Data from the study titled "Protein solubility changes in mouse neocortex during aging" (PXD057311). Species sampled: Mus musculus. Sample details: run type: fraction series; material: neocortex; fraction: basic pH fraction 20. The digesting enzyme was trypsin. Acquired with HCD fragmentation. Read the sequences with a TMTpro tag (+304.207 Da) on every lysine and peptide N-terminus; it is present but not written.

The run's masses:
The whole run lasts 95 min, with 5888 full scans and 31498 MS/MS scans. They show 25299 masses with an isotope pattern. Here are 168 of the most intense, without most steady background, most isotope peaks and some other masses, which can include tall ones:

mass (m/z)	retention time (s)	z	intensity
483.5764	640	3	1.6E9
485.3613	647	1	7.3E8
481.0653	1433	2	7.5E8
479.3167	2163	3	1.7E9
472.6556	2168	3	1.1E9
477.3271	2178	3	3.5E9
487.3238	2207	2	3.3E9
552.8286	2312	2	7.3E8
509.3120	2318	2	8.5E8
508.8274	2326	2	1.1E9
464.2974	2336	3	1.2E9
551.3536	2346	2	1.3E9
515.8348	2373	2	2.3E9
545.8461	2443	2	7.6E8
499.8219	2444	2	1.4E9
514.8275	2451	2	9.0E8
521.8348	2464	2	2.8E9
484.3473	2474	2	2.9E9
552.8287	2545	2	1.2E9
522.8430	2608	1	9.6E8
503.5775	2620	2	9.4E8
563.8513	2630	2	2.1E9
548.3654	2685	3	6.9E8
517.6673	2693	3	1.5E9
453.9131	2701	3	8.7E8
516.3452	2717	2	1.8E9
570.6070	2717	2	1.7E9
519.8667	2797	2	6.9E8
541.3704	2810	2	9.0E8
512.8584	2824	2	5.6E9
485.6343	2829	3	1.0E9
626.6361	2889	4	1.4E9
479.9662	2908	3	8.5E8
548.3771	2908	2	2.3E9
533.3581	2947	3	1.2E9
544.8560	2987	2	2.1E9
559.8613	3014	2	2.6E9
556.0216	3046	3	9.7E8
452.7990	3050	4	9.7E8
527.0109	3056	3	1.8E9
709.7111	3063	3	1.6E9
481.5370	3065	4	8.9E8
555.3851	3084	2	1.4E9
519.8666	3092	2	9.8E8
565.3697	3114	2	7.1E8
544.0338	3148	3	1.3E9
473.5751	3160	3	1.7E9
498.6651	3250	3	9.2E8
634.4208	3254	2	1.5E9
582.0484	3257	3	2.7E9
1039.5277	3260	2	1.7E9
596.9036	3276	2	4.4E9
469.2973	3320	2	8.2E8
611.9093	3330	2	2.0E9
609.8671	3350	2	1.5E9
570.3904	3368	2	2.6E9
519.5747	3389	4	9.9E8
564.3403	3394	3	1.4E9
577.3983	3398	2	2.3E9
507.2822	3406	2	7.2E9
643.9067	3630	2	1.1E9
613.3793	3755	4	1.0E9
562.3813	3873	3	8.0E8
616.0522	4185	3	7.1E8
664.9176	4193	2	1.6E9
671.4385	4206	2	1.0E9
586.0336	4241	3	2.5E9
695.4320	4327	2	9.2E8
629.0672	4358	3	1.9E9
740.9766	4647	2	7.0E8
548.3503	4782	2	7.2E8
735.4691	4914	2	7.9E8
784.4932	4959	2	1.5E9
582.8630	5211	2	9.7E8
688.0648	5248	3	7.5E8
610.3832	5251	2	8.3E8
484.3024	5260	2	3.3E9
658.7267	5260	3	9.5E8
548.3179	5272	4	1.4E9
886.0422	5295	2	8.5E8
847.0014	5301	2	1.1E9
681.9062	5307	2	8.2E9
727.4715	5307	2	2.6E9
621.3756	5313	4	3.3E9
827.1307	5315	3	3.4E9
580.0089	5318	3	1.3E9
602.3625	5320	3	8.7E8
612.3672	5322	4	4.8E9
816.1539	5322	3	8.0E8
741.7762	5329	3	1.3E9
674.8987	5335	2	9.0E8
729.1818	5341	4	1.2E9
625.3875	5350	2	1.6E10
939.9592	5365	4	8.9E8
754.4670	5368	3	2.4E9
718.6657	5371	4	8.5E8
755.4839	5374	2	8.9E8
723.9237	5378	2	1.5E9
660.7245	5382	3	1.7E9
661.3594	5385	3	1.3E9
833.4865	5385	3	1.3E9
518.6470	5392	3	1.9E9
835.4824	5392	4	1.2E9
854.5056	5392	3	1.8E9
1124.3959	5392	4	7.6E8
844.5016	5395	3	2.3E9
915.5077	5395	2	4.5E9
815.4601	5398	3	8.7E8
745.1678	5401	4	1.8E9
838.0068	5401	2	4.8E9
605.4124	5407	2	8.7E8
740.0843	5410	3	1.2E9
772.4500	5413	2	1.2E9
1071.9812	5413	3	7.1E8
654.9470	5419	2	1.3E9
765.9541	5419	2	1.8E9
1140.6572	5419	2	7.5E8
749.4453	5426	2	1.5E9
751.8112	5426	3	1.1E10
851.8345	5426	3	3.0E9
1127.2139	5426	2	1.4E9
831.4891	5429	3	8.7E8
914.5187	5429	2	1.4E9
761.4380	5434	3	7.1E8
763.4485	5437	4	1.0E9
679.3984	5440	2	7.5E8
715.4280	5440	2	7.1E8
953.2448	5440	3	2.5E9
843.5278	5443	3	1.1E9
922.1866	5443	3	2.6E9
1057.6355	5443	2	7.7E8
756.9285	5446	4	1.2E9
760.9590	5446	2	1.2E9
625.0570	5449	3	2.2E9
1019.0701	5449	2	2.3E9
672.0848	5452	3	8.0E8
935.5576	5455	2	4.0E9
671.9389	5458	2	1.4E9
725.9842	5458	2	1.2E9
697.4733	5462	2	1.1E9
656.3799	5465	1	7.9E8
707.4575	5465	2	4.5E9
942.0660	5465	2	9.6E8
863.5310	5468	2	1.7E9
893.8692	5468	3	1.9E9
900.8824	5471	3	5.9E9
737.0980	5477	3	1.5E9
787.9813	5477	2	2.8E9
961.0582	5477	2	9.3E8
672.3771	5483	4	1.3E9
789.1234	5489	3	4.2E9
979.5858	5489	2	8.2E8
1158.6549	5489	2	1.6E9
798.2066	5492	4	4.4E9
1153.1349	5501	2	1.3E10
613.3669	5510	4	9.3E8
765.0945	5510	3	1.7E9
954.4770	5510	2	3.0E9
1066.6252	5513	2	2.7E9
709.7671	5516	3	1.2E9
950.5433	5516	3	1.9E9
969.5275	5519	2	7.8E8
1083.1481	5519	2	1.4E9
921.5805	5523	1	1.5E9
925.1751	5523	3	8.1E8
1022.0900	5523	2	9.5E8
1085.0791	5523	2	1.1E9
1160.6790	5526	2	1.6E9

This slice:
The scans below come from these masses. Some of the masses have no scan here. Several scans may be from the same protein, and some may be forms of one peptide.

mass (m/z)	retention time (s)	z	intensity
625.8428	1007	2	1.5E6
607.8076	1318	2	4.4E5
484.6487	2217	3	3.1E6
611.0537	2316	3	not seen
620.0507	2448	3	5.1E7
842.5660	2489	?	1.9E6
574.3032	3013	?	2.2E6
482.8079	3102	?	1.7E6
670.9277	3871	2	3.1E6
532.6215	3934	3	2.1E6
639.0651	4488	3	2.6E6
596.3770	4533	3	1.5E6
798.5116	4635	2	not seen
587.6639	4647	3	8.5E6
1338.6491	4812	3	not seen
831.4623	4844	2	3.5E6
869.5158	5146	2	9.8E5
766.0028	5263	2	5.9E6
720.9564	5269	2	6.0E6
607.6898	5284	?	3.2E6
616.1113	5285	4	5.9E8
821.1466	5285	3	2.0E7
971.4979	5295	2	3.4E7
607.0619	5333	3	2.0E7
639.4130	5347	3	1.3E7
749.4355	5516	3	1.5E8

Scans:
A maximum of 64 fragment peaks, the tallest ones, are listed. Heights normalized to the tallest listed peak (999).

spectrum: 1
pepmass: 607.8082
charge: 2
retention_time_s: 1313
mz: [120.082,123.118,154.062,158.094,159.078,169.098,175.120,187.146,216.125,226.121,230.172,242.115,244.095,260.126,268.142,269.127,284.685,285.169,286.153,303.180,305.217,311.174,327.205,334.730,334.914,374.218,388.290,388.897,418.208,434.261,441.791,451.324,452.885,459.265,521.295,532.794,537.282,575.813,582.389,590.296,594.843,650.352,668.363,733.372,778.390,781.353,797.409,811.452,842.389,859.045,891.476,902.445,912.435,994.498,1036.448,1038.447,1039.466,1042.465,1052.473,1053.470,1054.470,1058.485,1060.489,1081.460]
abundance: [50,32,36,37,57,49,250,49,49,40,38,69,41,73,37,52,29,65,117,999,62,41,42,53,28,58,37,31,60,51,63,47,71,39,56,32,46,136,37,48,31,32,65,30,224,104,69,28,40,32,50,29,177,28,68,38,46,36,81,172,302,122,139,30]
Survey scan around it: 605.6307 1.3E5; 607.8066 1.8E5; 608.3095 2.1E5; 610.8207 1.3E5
Assignment: ESFEDQR - 98%
Annotated peaks: y2 = 303.18 | y1 = 175.12 | b5 = 912.44 | y2-NH3 = 286.15 | y6 = 781.35 | b4 = 797.41 | b3 = 668.36 | y2-H2O = 285.17 | tag ion = 305.22 | y3 = 418.21 | b2 = 521.30 | b1 = 434.26 | imm F = 120.08 | y1-NH3 = 158.09 | b3-H2O = 650.35

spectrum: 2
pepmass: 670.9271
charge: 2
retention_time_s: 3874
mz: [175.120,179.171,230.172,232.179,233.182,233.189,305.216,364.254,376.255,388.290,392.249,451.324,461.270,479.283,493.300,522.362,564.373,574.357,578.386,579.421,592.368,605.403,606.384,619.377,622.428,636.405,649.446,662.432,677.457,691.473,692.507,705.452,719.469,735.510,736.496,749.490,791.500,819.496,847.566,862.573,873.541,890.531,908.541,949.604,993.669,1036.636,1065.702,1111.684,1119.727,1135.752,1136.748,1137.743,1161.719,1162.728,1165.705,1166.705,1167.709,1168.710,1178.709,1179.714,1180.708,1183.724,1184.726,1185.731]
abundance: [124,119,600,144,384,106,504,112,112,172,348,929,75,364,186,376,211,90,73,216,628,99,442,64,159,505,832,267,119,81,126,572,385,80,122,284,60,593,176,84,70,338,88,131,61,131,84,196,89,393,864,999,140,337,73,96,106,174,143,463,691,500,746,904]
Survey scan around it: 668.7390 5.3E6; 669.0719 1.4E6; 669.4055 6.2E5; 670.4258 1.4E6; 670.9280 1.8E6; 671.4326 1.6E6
Assignment: SSLLNAK - 50%; alternatively SSILNAK - 50%
The sequence fits with Ile and with Leu.
Annotated peaks for the leading candidate: y1 = 451.32 | b3 = 592.37 | b5 = 819.50 | b4 = 705.45 | y3 = 636.41 | tag ion = 305.22 | y2 = 522.36 | b2 = 479.28 | b1 = 392.25 | b6 = 890.53 | y4 = 749.49 | a3 = 564.37 | y6 = 949.60 | a4 = 677.46 | a1 = 364.25 | b3-H2O = 574.36 | y5 = 862.57 | b2-H2O = 461.27 | y3-NH3 = 619.38 | a5 = 791.50

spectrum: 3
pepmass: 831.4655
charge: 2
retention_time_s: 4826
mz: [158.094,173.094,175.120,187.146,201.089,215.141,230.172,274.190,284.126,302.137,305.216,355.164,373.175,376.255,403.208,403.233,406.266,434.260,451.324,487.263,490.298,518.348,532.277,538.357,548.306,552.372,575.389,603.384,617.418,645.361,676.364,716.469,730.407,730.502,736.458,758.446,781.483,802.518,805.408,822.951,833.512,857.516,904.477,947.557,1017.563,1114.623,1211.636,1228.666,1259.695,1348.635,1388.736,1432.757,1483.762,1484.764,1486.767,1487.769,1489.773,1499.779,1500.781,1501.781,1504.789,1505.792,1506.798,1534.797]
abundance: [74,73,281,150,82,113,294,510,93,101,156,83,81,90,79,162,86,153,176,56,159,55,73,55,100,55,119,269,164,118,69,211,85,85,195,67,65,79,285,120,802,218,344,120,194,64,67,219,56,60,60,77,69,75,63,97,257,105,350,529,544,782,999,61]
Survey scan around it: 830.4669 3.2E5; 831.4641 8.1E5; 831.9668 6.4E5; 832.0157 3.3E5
Assignment: ENQEVILEEVR - 99%
Annotated peaks: y2 = 274.19 | b5 = 904.48 | b4 = 805.41 | y1 = 175.12 | y10 = 1228.67 | y7 = 857.52 | b6 = 1017.56 | y3 = 403.23 | tag ion = 305.22 | b1 = 434.26 | p-NH3 2+ = 822.95 | y5 = 645.36 | b2 = 548.31 | a1 = 406.27 | y1-NH3 = 158.09 | y4 = 532.28 | b3 = 676.36 | y6 = 758.45 | y10-NH3 = 1211.64 | y9 = 1114.62 | b9 = 1388.74 | b8 = 1259.70

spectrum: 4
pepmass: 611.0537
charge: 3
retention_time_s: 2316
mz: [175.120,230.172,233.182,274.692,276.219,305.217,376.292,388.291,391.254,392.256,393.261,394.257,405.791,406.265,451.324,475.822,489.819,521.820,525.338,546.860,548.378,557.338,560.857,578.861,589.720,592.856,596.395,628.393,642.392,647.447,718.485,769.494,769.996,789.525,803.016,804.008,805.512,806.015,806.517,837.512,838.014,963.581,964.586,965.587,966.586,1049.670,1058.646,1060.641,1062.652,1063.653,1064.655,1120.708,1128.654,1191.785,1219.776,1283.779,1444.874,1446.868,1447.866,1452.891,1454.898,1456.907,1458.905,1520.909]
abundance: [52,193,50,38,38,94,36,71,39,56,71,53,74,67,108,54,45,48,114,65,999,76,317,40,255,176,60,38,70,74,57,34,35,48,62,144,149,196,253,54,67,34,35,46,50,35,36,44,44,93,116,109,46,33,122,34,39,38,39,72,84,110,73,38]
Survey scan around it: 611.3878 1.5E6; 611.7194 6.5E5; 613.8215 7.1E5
Assignment: TKGM(+15.99)AAVPK - 99%
Annotated peaks: y2 = 548.38 | p-CH4SO 3+ = 589.72 | b6 2+ = 592.86 | b7-CH4SO = 1219.78 | b6-CH4SO = 1120.71 | y1 = 451.32 | tag ion = 305.22 | b5 2+ = 557.34 | y3 = 647.45 | b7 2+ = 642.39 | b1 = 406.27 | y4 = 718.49 | b4 2+ = 521.82 | y5 = 789.53 | y2 2+ = 274.69 | b5-CH4SO = 1049.67 | b7 = 1283.78

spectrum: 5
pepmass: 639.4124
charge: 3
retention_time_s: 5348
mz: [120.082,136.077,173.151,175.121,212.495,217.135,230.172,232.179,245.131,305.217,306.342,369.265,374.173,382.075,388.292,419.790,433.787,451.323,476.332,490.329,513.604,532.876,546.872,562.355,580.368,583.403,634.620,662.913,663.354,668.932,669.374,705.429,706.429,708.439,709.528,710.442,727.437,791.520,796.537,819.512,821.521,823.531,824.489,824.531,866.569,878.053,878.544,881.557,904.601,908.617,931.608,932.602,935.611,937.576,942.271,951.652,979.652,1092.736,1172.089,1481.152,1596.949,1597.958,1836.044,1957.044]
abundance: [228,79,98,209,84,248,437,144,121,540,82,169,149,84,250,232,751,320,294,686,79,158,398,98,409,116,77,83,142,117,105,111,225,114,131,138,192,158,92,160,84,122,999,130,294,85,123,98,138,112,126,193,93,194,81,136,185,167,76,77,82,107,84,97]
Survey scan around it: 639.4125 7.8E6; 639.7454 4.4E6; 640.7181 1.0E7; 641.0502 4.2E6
Assignment: KEILPFEK - 99%
Annotated peaks: y4 = 824.49 | b2 2+ = 433.79 | b3 2+ = 490.33 | tag ion = 305.22 | y2 = 580.37 | b4 2+ = 546.87 | y1 = 451.32 | b2 = 866.57 | PF-CO internal = 217.14 | imm F = 120.08 | y5 = 937.58 | y3 = 727.44 | b3 = 979.65 | b1 2+ = 369.27 | b4 = 1092.74 | PFE internal = 374.17 | a3 = 951.65 | a1 = 709.53 | PF internal = 245.13 | b6 2+ = 668.93 | y2-H2O = 562.36

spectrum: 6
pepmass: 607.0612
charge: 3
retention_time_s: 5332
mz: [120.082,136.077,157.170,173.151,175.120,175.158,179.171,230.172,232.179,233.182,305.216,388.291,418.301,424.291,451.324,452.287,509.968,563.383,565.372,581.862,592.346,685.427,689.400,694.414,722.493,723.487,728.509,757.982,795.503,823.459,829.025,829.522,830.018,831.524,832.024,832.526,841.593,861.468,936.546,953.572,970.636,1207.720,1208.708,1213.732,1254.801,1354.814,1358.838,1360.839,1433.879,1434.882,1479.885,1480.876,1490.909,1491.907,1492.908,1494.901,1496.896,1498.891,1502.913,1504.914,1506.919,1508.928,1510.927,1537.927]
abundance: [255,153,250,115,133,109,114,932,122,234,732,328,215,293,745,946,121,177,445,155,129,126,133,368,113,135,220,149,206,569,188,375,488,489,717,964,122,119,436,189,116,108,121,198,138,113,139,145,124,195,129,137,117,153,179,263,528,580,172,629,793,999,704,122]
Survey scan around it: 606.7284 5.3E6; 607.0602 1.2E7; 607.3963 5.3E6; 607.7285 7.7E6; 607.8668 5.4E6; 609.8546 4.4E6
Assignment: FIEELKK - 50%; alternatively FLEELKK - 50%
The sequence fits with Ile and with Leu.
Annotated peaks for the leading candidate: b1 = 452.29 | y1 = 451.32 | tag ion = 305.22 | b4 = 823.46 | b2 = 565.37 | b5 = 936.55 | b3 = 694.41 | a1 = 424.29 | imm F = 120.08 | y4 2+ = 563.38 | y5 = 1254.80

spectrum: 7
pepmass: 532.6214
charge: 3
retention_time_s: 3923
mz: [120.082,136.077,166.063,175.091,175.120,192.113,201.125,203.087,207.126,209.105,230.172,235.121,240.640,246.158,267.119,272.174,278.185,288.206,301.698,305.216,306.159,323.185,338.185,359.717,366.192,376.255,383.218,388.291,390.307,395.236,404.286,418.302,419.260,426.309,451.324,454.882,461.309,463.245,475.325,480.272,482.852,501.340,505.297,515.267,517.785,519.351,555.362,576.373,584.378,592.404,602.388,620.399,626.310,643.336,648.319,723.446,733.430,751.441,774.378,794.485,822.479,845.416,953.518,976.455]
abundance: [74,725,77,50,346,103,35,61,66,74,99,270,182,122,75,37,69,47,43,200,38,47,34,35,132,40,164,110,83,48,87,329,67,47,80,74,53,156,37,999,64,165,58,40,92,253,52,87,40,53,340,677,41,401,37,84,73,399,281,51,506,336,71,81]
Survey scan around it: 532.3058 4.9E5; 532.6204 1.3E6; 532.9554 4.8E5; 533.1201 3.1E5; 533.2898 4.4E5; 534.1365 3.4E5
Assignment: LTTMAMYPHAR - 99%
Annotated peaks: y4 = 480.27 | imm Y = 136.08 | b3 = 620.40 | b5 = 822.48 | y5 = 643.34 | b4 = 751.44 | y1 = 175.12 | b3-H2O = 602.39 | y7 = 845.42 | b1 = 418.30 | y6 = 774.38 | PH internal = 235.12 | b2 = 519.35 | tag ion = 305.22 | y4 2+ = 240.64 | b2-H2O = 501.34 | y3 = 383.22 | y4-NH3 = 463.25 | y3-NH3 = 366.19 | y2 = 246.16 | y3 2+ = 192.11 | a4 = 723.45 | a1 = 390.31 | y8 = 976.46 | HA internal = 209.11 | b4-H2O = 733.43 | b6 = 953.52 | PH-CO internal = 207.13 | MA internal = 203.09 | a3 = 592.40 | a5 = 794.49 | MA-CO internal = 175.09 | y5-NH3 = 626.31 | PHA internal = 306.16

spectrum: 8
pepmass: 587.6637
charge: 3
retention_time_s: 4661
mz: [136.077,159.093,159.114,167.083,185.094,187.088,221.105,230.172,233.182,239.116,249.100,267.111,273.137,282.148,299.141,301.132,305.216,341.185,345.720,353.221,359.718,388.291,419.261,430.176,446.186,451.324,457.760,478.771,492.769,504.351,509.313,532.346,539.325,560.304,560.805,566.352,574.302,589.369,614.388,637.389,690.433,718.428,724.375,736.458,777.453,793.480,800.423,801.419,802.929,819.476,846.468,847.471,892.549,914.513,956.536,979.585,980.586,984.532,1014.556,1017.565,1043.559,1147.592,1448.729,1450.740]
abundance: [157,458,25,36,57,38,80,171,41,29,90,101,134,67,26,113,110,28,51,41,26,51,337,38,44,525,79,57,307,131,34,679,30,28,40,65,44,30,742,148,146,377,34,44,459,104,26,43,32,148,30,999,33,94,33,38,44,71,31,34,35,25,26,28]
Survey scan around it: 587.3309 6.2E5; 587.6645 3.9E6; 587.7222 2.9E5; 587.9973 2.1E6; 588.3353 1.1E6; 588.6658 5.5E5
Assignment: NLWEHYYK - 99%
Annotated peaks: b4 = 847.47 | y2 = 614.39 | b2 = 532.35 | y1 = 451.32 | y3 = 777.45 | imm W = 159.09 | b3 = 718.43 | b1 = 419.26 | b5 2+ = 492.77 | imm Y = 136.08 | a4 = 819.48 | a3 = 690.43 | HY-CO internal = 273.14 | a2 = 504.35 | HY internal = 301.13 | tag ion = 305.22 | EH internal = 267.11 | y4 = 914.51 | EH-H2O internal = 249.10 | y4 2+ = 457.76 | b5 = 984.53 | b6 2+ = 574.30 | EHY internal = 430.18 | y5 = 1043.56 | a5 = 956.54 | EH-CO internal = 239.12 | b6 = 1147.59

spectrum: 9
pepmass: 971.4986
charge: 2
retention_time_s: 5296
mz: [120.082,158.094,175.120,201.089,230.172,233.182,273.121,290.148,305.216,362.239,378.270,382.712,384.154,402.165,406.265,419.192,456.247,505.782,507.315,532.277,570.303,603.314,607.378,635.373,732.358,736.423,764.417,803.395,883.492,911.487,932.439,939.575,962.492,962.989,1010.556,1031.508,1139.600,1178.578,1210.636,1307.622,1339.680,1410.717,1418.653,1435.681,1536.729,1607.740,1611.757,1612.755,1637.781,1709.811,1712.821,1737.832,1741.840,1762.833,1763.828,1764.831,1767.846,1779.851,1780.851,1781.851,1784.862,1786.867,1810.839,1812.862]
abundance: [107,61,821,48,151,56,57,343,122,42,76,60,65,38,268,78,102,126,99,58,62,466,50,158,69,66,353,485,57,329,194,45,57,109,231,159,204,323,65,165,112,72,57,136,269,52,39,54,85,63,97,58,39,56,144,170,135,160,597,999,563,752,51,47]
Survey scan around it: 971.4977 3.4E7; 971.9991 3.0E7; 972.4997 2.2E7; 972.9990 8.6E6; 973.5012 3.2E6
Assignment: TTQEFVEAEAIEDR - 99%
Annotated peaks: y1 = 175.12 | y7 = 803.40 | y5 = 603.31 | b4 = 764.42 | y2 = 290.15 | b5 = 911.49 | y10 = 1178.58 | y13 = 1536.73 | b1 = 406.27 | b6 = 1010.56 | b7 = 1139.60 | y8 = 932.44 | y11 = 1307.62 | y9 = 1031.51 | b3 = 635.37 | y12 = 1435.68 | tag ion = 305.22 | b9 = 1339.68 | p-NH3 2+ = 962.99 | imm F = 120.08 | b2 = 507.32 | y3 = 419.19 | a1 = 378.27 | b10 = 1410.72 | y6 = 732.36 | a4 = 736.42 | b8 = 1210.64 | y1-NH3 = 158.09 | y4 = 532.28 | a5 = 883.49 | p-H2O 2+ = 962.49 | y12-NH3 = 1418.65 | y2-NH3 = 273.12 | a3 = 607.38 | EA internal = 201.09 | y3-NH3 = 402.17

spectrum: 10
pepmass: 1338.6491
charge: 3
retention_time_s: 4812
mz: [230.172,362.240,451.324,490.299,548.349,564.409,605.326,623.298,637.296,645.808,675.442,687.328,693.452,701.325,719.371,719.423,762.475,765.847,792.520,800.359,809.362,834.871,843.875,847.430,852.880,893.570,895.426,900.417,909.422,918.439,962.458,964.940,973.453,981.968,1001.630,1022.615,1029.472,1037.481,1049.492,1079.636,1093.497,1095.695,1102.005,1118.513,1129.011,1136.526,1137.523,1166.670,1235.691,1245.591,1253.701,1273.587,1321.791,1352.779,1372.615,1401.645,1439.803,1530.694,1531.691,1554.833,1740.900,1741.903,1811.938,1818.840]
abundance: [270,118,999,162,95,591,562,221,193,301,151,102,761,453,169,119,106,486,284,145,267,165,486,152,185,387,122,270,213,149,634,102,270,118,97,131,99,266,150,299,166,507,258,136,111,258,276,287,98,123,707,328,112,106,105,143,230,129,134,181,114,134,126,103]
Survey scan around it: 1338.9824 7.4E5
Assignment: GQDNQDSSHQESSLQQEAGEDSVSSGETVELK - 99%
Annotated peaks: y1 = 451.32 | y3 = 693.45 | y9 = 1253.70 | b6 = 962.46 | y2 = 564.41 | b3 = 605.33 | b13-H2O 2+ = 843.88 | b11 2+ = 765.85 | b10 2+ = 701.33 | y5 = 893.57 | b9 = 1273.59 | y7 = 1079.64 | y8 = 1166.67 | y4 = 792.52 | b18 2+ = 1137.52 | b14-H2O 2+ = 900.42 | b15 2+ = 973.45 | b12 2+ = 809.36 | b16 2+ = 1037.48 | b17 2+ = 1102.01 | b8 = 1136.53 | y11 = 1439.80 | b14 2+ = 909.42 | b9 2+ = 637.30 | b13 2+ = 852.88 | y12 = 1554.83 | b4 = 719.37 | b17-NH3 2+ = 1093.50 | b2 = 490.30 | b5 = 847.43 | y3-H2O = 675.44 | b7 = 1049.49 | b12-H2O 2+ = 800.36 | b10 = 1401.65 | b8-H2O = 1118.51 | b11 13C = 1531.69 | y14 13C = 1741.90 | y6 = 1022.62 | b11 = 1530.69 | y15 = 1811.94 | a9 = 1245.59 | b1 = 362.24 | y14 = 1740.90 | b18-NH3 2+ = 1129.01 | y10 = 1352.78 | b23-NH3 2+ = 1372.62 | b15-NH3 2+ = 964.94 | y9-H2O = 1235.69

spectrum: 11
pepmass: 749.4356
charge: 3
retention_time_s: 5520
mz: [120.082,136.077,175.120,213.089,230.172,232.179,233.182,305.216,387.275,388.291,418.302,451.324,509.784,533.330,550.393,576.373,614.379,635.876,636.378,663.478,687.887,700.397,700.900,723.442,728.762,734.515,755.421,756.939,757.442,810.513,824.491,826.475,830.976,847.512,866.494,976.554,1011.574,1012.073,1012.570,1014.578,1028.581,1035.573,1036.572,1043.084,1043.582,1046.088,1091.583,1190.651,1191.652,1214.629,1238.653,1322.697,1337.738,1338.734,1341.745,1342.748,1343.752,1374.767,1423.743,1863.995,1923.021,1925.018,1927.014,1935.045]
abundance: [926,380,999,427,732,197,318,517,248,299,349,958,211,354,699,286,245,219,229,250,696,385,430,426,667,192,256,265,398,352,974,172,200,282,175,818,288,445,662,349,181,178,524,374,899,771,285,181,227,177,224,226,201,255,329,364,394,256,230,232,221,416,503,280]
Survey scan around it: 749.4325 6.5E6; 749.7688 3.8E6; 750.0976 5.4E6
Assignment: SKTMVDELFAEIVR - 99%
Annotated peaks: y1 = 175.12 | imm F = 120.08 | y8 = 976.55 | tag ion = 305.22 | b7 2+ 13C = 700.90 | b8 2+ 13C = 757.44 | b7 2+ = 700.40 | y9 = 1091.58 | y7 = 847.51 | b8 2+ = 756.94 | y3 = 387.28 | b6 2+ 13C = 636.38 | y10 13C = 1191.65 | b6 2+ = 635.88 | y10 = 1190.65

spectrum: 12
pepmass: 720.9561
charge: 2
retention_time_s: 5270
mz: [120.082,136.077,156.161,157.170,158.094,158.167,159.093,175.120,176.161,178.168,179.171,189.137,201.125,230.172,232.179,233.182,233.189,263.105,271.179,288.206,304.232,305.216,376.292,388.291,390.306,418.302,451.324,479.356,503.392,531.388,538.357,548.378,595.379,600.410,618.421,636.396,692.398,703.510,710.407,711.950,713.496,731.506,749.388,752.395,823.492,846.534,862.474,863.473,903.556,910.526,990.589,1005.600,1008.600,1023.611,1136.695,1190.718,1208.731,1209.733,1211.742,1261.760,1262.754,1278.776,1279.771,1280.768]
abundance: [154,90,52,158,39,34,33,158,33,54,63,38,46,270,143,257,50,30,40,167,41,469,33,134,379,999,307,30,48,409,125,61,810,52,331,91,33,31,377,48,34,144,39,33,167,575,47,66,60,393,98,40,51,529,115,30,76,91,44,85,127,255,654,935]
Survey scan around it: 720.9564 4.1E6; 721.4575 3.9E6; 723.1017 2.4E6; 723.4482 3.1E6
Assignment: IISLDGSK - 99%
Annotated peaks: b1 = 418.30 | y3 = 595.38 | b5 = 846.53 | y7 = 1023.61 | tag ion = 305.22 | b2 = 531.39 | y6 = 910.53 | a1 = 390.31 | y4 = 710.41 | b3 = 618.42 | y1 = 451.32 | y5 = 823.49 | b4 = 731.51 | y2 = 538.36 | b7 = 990.59 | b6 = 903.56 | b3-H2O = 600.41 | a2 = 503.39 | p-H2O 2+ = 711.95 | IS internal = 201.13 | y7-H2O = 1005.60 | b4-H2O = 713.50 | y4-H2O = 692.40 | a4 = 703.51

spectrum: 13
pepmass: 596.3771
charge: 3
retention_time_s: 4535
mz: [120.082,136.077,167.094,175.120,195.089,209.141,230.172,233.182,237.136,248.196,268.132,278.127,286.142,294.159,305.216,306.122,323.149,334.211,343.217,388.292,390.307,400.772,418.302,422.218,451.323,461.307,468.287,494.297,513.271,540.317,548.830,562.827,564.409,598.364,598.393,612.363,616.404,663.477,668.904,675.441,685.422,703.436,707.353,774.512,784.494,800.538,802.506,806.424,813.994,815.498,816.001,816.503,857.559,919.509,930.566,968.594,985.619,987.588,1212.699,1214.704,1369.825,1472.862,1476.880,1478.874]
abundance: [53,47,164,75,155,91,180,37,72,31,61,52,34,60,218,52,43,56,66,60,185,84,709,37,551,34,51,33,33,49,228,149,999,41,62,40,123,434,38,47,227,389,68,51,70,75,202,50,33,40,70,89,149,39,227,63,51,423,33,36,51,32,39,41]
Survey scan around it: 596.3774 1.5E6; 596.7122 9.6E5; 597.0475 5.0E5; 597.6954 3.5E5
Assignment: LPTSVQGHVLK - 99%
Annotated peaks: y2 = 564.41 | b1 = 418.30 | y1 = 451.32 | y3 = 663.48 | b7 = 987.59 | b4 = 703.44 | b6 = 930.57 | tag ion = 305.22 | b5 = 802.51 | a1 = 390.31 | GH-CO internal = 167.09 | GH internal = 195.09 | b8 2+ = 562.83 | y5 = 857.56 | b3 = 616.40 | HV-CO internal = 209.14 | y4 2+ = 400.77 | y4 = 800.54 | HV internal = 237.14 | b5-H2O = 784.49 | y6-NH3 = 968.59 | b3-H2O = 598.39 | PTS-H2O internal = 268.13 | GHV internal = 294.16 | a5 = 774.51 | y10 = 1369.83 | y6 = 985.62 | a4 = 675.44 | QGH internal = 323.15 | b9 2+ = 612.36 | b10 2+ = 668.90 | VQGH internal = 422.22 | PTS internal = 286.14 | PTSVQ internal = 513.27

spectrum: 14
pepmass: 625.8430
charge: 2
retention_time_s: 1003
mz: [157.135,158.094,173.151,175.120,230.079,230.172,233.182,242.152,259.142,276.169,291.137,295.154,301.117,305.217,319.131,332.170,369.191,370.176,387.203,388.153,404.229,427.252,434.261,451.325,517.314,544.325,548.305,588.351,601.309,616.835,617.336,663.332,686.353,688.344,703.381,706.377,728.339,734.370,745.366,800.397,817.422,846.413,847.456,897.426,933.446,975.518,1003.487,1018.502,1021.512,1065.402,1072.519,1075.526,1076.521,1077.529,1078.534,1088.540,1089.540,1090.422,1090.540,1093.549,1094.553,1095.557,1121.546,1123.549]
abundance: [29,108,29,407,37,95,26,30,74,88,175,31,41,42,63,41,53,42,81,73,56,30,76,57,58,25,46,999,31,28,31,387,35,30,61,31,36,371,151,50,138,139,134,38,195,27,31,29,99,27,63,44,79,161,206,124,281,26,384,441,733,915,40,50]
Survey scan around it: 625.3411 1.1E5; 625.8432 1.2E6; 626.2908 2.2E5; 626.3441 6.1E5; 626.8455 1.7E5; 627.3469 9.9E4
Assignment: ENDAIQTR - 99%
Annotated peaks: y5 = 588.35 | y1 = 175.12 | b3 = 663.33 | b4 = 734.37 | y7 = 817.42 | b5 = 847.46 | y1-NH3 = 158.09 | y2 = 276.17 | y3-NH3 = 387.20 | b1 = 434.26 | y2-NH3 = 259.14 | y6 = 703.38 | y4 = 517.31 | y3 = 404.23 | y7-NH3 = 800.40 | b2 = 548.31 | tag ion = 305.22 | NDA internal = 301.12 | y6-NH3 = 686.35 | p-H2O 2+ 13C = 617.34 | a4 = 706.38 | p-H2O 2+ = 616.84 | b6 = 975.52

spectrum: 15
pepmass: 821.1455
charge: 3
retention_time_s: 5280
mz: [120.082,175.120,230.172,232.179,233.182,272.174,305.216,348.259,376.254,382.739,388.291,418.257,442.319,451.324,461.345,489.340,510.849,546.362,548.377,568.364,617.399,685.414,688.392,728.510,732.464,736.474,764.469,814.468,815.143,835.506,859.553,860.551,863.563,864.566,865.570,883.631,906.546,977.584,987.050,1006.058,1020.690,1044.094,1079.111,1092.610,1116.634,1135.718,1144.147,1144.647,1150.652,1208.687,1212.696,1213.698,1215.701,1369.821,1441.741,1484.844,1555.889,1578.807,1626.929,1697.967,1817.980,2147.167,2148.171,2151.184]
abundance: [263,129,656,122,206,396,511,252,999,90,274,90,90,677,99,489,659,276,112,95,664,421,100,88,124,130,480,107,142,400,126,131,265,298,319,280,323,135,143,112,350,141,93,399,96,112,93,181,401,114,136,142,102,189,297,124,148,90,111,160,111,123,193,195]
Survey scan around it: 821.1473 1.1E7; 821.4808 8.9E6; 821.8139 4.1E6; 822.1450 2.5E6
Assignment: AIGAFAAADSFDHKK - 99%
Annotated peaks: b1 = 376.25 | y1 = 451.32 | b4 = 617.40 | y3 2+ = 510.85 | tag ion = 305.22 | b2 = 489.34 | b5 = 764.47 | y6 2+ = 685.41 | b6 = 835.51 | b9 = 1092.61 | y3 = 1020.69 | b7 = 906.55 | b12 = 1441.74 | y2 = 883.63 | b3 = 546.36 | imm F = 120.08 | a1 = 348.26 | y6 = 1369.82 | y10 = 1697.97 | y8 = 1555.89 | y13 2+ = 987.05 | p-H2O 3+ = 815.14 | b8 = 977.58 | a5 = 736.47 | y7 = 1484.84 | b14 2+ = 1006.06 | y4 = 1135.72 | y9 = 1626.93 | a2 = 461.35 | y4 2+ = 568.36 | y2 2+ = 442.32 | b13 = 1578.81

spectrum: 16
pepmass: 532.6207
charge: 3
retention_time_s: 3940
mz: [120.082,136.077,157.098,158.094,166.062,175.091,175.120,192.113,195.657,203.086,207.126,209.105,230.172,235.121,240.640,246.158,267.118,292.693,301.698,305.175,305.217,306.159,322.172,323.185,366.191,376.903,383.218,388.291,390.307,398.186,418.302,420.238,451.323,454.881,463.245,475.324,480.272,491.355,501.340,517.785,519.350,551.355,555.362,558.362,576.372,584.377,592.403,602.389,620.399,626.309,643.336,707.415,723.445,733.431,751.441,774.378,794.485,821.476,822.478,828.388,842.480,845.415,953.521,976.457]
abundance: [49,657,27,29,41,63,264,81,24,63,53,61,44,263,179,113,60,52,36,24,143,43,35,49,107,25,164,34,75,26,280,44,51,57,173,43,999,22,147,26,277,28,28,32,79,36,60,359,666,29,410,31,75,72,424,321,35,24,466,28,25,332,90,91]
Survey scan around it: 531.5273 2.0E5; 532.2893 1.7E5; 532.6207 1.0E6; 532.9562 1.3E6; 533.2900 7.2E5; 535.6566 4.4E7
The same precursor as scan 7 and at about the same time. Shared peaks include that scan's y3, y3 2+, y4, y4 2+, y5, y6, y7 and y8.
Assignment: LTTMAMYPHAR - 99%
Annotated peaks: y4 = 480.27 | b3 = 620.40 | imm Y = 136.08 | b5 = 822.48 | b4 = 751.44 | y5 = 643.34 | b3-H2O = 602.39 | y7 = 845.42 | y6 = 774.38 | b1 = 418.30 | b2 = 519.35 | y1 = 175.12 | PH internal = 235.12 | y4 2+ = 240.64 | y4-NH3 = 463.25 | y3 = 383.22 | b2-H2O = 501.34 | tag ion = 305.22 | y2 = 246.16 | y3-NH3 = 366.19 | y8 = 976.46 | b6 = 953.52 | y3 2+ = 192.11 | a1 = 390.31 | a4 = 723.45 | b4-H2O = 733.43 | MA-CO internal = 175.09 | MA internal = 203.09 | HA internal = 209.11 | a3 = 592.40 | PH-CO internal = 207.13 | PHA internal = 306.16 | a5 = 794.49 | y5 2+ = 322.17 | y1-NH3 = 158.09 | y5-NH3 = 626.31 | y7-NH3 = 828.39 | YPH internal = 398.19 | a2 = 491.36

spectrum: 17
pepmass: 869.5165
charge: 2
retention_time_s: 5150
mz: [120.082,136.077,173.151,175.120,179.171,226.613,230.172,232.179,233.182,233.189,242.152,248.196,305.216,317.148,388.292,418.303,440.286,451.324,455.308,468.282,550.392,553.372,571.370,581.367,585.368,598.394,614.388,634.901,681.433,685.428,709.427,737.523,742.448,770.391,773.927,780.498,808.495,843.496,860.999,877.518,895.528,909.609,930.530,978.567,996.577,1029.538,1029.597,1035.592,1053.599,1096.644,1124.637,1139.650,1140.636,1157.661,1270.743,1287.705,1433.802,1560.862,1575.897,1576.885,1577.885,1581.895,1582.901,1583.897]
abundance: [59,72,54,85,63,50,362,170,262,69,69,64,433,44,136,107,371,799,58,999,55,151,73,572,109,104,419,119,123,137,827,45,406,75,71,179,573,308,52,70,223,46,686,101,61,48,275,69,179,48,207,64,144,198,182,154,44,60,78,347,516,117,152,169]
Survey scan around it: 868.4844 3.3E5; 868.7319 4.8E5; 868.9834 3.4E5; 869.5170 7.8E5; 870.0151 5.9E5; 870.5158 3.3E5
Assignment: YIQVSTGAYK - 99%
Annotated peaks: b1 = 468.28 | b3 = 709.43 | y1 = 451.32 | y6 = 930.53 | b4 = 808.50 | b2 = 581.37 | tag ion = 305.22 | y2 = 614.39 | y4 = 742.45 | a1 = 440.29 | y5 = 843.50 | y7 = 1029.60 | b5 = 895.53 | b8 = 1124.64 | y8 = 1157.66 | y9 = 1270.74 | a4 = 780.50 | b7 = 1053.60 | b9 = 1287.71 | a2 = 553.37 | y8-NH3 = 1140.64 | y3 = 685.43 | a3 = 681.43 | b6-H2O = 978.57 | imm Y = 136.08 | b5-H2O = 877.52 | IQ internal = 242.15 | b7-H2O = 1035.59 | y8-H2O = 1139.65 | b6 = 996.58 | p-NH3 2+ = 861.00 | a8 = 1096.64 | STGA internal = 317.15

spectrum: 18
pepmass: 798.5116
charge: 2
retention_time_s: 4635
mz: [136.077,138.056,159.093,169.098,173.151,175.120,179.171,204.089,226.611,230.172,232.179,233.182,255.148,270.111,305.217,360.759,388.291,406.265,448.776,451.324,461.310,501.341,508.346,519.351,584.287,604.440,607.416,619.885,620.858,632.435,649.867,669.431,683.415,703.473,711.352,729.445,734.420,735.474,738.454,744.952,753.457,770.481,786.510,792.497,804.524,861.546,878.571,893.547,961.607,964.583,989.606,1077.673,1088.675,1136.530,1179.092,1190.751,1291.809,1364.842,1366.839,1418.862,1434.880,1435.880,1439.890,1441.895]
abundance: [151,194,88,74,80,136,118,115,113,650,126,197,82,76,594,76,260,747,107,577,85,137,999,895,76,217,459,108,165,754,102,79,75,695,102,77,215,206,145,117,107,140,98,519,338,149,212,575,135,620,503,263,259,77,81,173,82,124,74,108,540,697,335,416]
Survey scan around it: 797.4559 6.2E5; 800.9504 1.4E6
Assignment: TLIATGQVGK - 99%
Annotated peaks: y2 = 508.35 | b2 = 519.35 | b3 = 632.44 | b1 = 406.27 | b4 = 703.47 | y7 = 964.58 | tag ion = 305.22 | y1 = 451.32 | y6 = 893.55 | y5 = 792.50 | b7 = 989.61 | y3 = 607.42 | b5 = 804.52 | y8 = 1077.67 | b8 = 1088.68 | a3 = 604.44 | y4 = 735.47 | y9 = 1190.75 | b6 = 861.55 | b2-H2O = 501.34 | a7 = 961.61 | b5-H2O = 786.51

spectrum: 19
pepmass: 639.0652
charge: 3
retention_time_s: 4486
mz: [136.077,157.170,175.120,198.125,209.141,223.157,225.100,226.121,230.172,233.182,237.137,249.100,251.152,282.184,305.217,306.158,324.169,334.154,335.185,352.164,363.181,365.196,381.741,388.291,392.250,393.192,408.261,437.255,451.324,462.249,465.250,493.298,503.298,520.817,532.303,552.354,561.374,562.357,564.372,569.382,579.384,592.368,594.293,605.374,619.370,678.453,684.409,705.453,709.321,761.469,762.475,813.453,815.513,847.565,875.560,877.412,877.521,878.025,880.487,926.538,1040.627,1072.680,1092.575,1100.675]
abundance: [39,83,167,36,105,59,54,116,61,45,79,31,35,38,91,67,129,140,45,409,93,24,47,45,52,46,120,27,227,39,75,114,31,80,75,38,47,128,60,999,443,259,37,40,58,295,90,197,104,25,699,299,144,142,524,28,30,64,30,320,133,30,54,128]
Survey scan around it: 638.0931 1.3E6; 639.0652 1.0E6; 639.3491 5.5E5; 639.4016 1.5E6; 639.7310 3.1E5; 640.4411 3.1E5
Assignment: STVLGLPQHVQK - 99%
Annotated peaks: b5 = 762.48 | b6 = 875.56 | y2 = 579.38 | y5-NH3 = 926.54 | y3 = 678.45 | b3 = 592.37 | y1 = 451.32 | b4 = 705.45 | y4 = 815.51 | a6 = 847.57 | y6 = 1040.63 | y2-NH3 = 562.36 | b8 = 1100.68 | y4 2+ = 408.26 | PQ internal = 226.12 | b2 = 493.30 | HV-CO internal = 209.14 | PQH internal = 363.18 | tag ion = 305.22 | y6 2+ = 520.82 | HV internal = 237.14 | a3 = 564.37 | b9 2+ = 619.37 | b1 = 392.25 | y2-H2O = 561.37 | PQHV internal = 462.25 | PQ-CO internal = 198.13 | a8 = 1072.68 | QHV internal = 365.20

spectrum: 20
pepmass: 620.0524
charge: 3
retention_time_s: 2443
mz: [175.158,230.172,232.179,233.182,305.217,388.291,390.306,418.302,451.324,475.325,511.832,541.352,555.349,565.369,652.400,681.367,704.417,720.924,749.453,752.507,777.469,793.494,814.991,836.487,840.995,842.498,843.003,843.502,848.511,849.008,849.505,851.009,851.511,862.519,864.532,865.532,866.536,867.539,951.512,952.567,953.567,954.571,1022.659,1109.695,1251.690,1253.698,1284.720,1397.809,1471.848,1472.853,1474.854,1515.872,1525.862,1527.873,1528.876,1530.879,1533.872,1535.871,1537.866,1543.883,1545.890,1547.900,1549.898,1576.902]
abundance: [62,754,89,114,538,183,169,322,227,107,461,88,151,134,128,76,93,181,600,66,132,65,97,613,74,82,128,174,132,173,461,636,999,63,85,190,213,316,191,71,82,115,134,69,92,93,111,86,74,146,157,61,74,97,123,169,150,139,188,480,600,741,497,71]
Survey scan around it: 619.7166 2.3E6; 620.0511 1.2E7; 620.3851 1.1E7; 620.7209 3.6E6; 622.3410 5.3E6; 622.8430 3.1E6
Assignment: LGKDSPSNK - 99%
Annotated peaks: y5 = 836.49 | y4 = 749.45 | tag ion = 305.22 | b4 2+ = 511.83 | b1 = 418.30 | y1 = 451.32 | y6 = 951.51 | y8 2+ = 720.92 | a1 = 390.31 | b5 2+ = 555.35 | y2 = 565.37 | b4 = 1022.66 | y3 = 652.40 | b2 = 475.33 | b8 2+ = 704.42 | b5 = 1109.70

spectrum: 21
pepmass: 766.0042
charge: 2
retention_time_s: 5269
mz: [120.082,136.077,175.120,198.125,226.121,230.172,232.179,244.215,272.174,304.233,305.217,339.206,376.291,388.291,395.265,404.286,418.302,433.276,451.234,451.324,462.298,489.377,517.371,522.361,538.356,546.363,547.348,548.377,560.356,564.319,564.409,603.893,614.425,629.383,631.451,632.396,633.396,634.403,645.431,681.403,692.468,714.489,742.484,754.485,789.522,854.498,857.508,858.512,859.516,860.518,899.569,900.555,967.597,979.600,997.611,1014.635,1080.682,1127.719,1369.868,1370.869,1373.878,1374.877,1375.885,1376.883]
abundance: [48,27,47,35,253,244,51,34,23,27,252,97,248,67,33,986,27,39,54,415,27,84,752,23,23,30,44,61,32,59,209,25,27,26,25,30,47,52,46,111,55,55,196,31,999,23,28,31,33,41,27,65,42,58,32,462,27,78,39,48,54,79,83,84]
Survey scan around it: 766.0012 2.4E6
Assignment: VIPQPQIK - 99%
Annotated peaks: y4 = 789.52 | b1 = 404.29 | b2 = 517.37 | y6 = 1014.64 | y1 = 451.32 | PQ internal = 226.12 | tag ion = 305.22 | a1 = 376.29 | y2 = 564.41 | b4 = 742.48 | IPQ internal = 339.21 | a2 = 489.38 | y7 = 1127.72 | y5-NH3 = 900.56 | PQPQI internal = 564.32 | a4 = 714.49 | y3 = 692.47 | PQPQ internal = 451.23 | b6 = 967.60 | PQ-CO internal = 198.13 | y4 2+ = 395.27 | y6-NH3 = 997.61 | b7 = 1080.68 | b3 = 614.43

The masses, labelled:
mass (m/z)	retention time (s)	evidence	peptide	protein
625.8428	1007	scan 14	ENDAIQTR	Rock2
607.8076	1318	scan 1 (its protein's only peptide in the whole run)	ESFEDQR	Cwf19l2 (rests on one peptide)
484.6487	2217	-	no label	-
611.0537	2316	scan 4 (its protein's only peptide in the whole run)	TKGM(+15.99)AAVPK	Gad1 (rests on one peptide)
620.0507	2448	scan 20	LGKDSPSNK	Plxna1 (or a close relative)
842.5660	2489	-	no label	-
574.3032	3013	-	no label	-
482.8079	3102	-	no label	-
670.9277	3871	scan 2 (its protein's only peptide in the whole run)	SSLLNAK (I or L uncertain)	Morc3 (rests on one peptide)
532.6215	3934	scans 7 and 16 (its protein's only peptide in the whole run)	LTTMAMYPHAR	Rhot1 (rests on one peptide)
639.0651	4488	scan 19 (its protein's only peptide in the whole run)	STVLGLPQHVQK	Nhsl3 (rests on one peptide)
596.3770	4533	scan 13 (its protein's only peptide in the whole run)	LPTSVQGHVLK	Med12 (rests on one peptide)
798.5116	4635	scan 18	TLIATGQVGK	Eml6
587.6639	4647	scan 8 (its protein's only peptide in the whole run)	NLWEHYYK	Arl6 (rests on one peptide)
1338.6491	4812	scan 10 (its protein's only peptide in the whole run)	GQDNQDSSHQESSLQQEAGEDSVSSGETVELK	Oxr1 (rests on one peptide)
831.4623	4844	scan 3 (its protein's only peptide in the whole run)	ENQEVILEEVR	Sorl1 (rests on one peptide)
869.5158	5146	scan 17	YIQVSTGAYK	Eml6
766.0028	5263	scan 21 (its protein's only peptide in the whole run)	VIPQPQIK	Gemin4 (rests on one peptide)
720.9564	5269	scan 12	IISLDGSK	Homer1
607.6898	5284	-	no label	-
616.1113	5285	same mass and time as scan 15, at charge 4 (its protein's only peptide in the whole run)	AIGAFAAADSFDHKK	Pvalb (rests on one peptide)
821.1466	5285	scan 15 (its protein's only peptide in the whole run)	AIGAFAAADSFDHKK	Pvalb (rests on one peptide)
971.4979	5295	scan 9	TTQEFVEAEAIEDR	Sltm
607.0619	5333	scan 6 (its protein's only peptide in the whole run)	FIEELKK (I or L uncertain)	Ptp4a1 (or a close relative) (rests on one peptide)
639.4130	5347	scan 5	KEILPFEK	Sltm
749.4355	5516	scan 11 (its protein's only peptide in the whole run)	SKTMVDELFAEIVR	Rap2a (rests on one peptide)

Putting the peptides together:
- Scans 5 and 9: 2 peptides of SAFB-like transcription modulator (Sltm, Q8CH25). These scans cover residues 150-163 and 601-608 of its 1031 residues.
- Scans 17 and 18: 2 peptides of Echinoderm microtubule-associated protein-like 6 (Eml6, Q5SQM0). These scans cover residues 74-83 and 1829-1838 of its 1958 residues.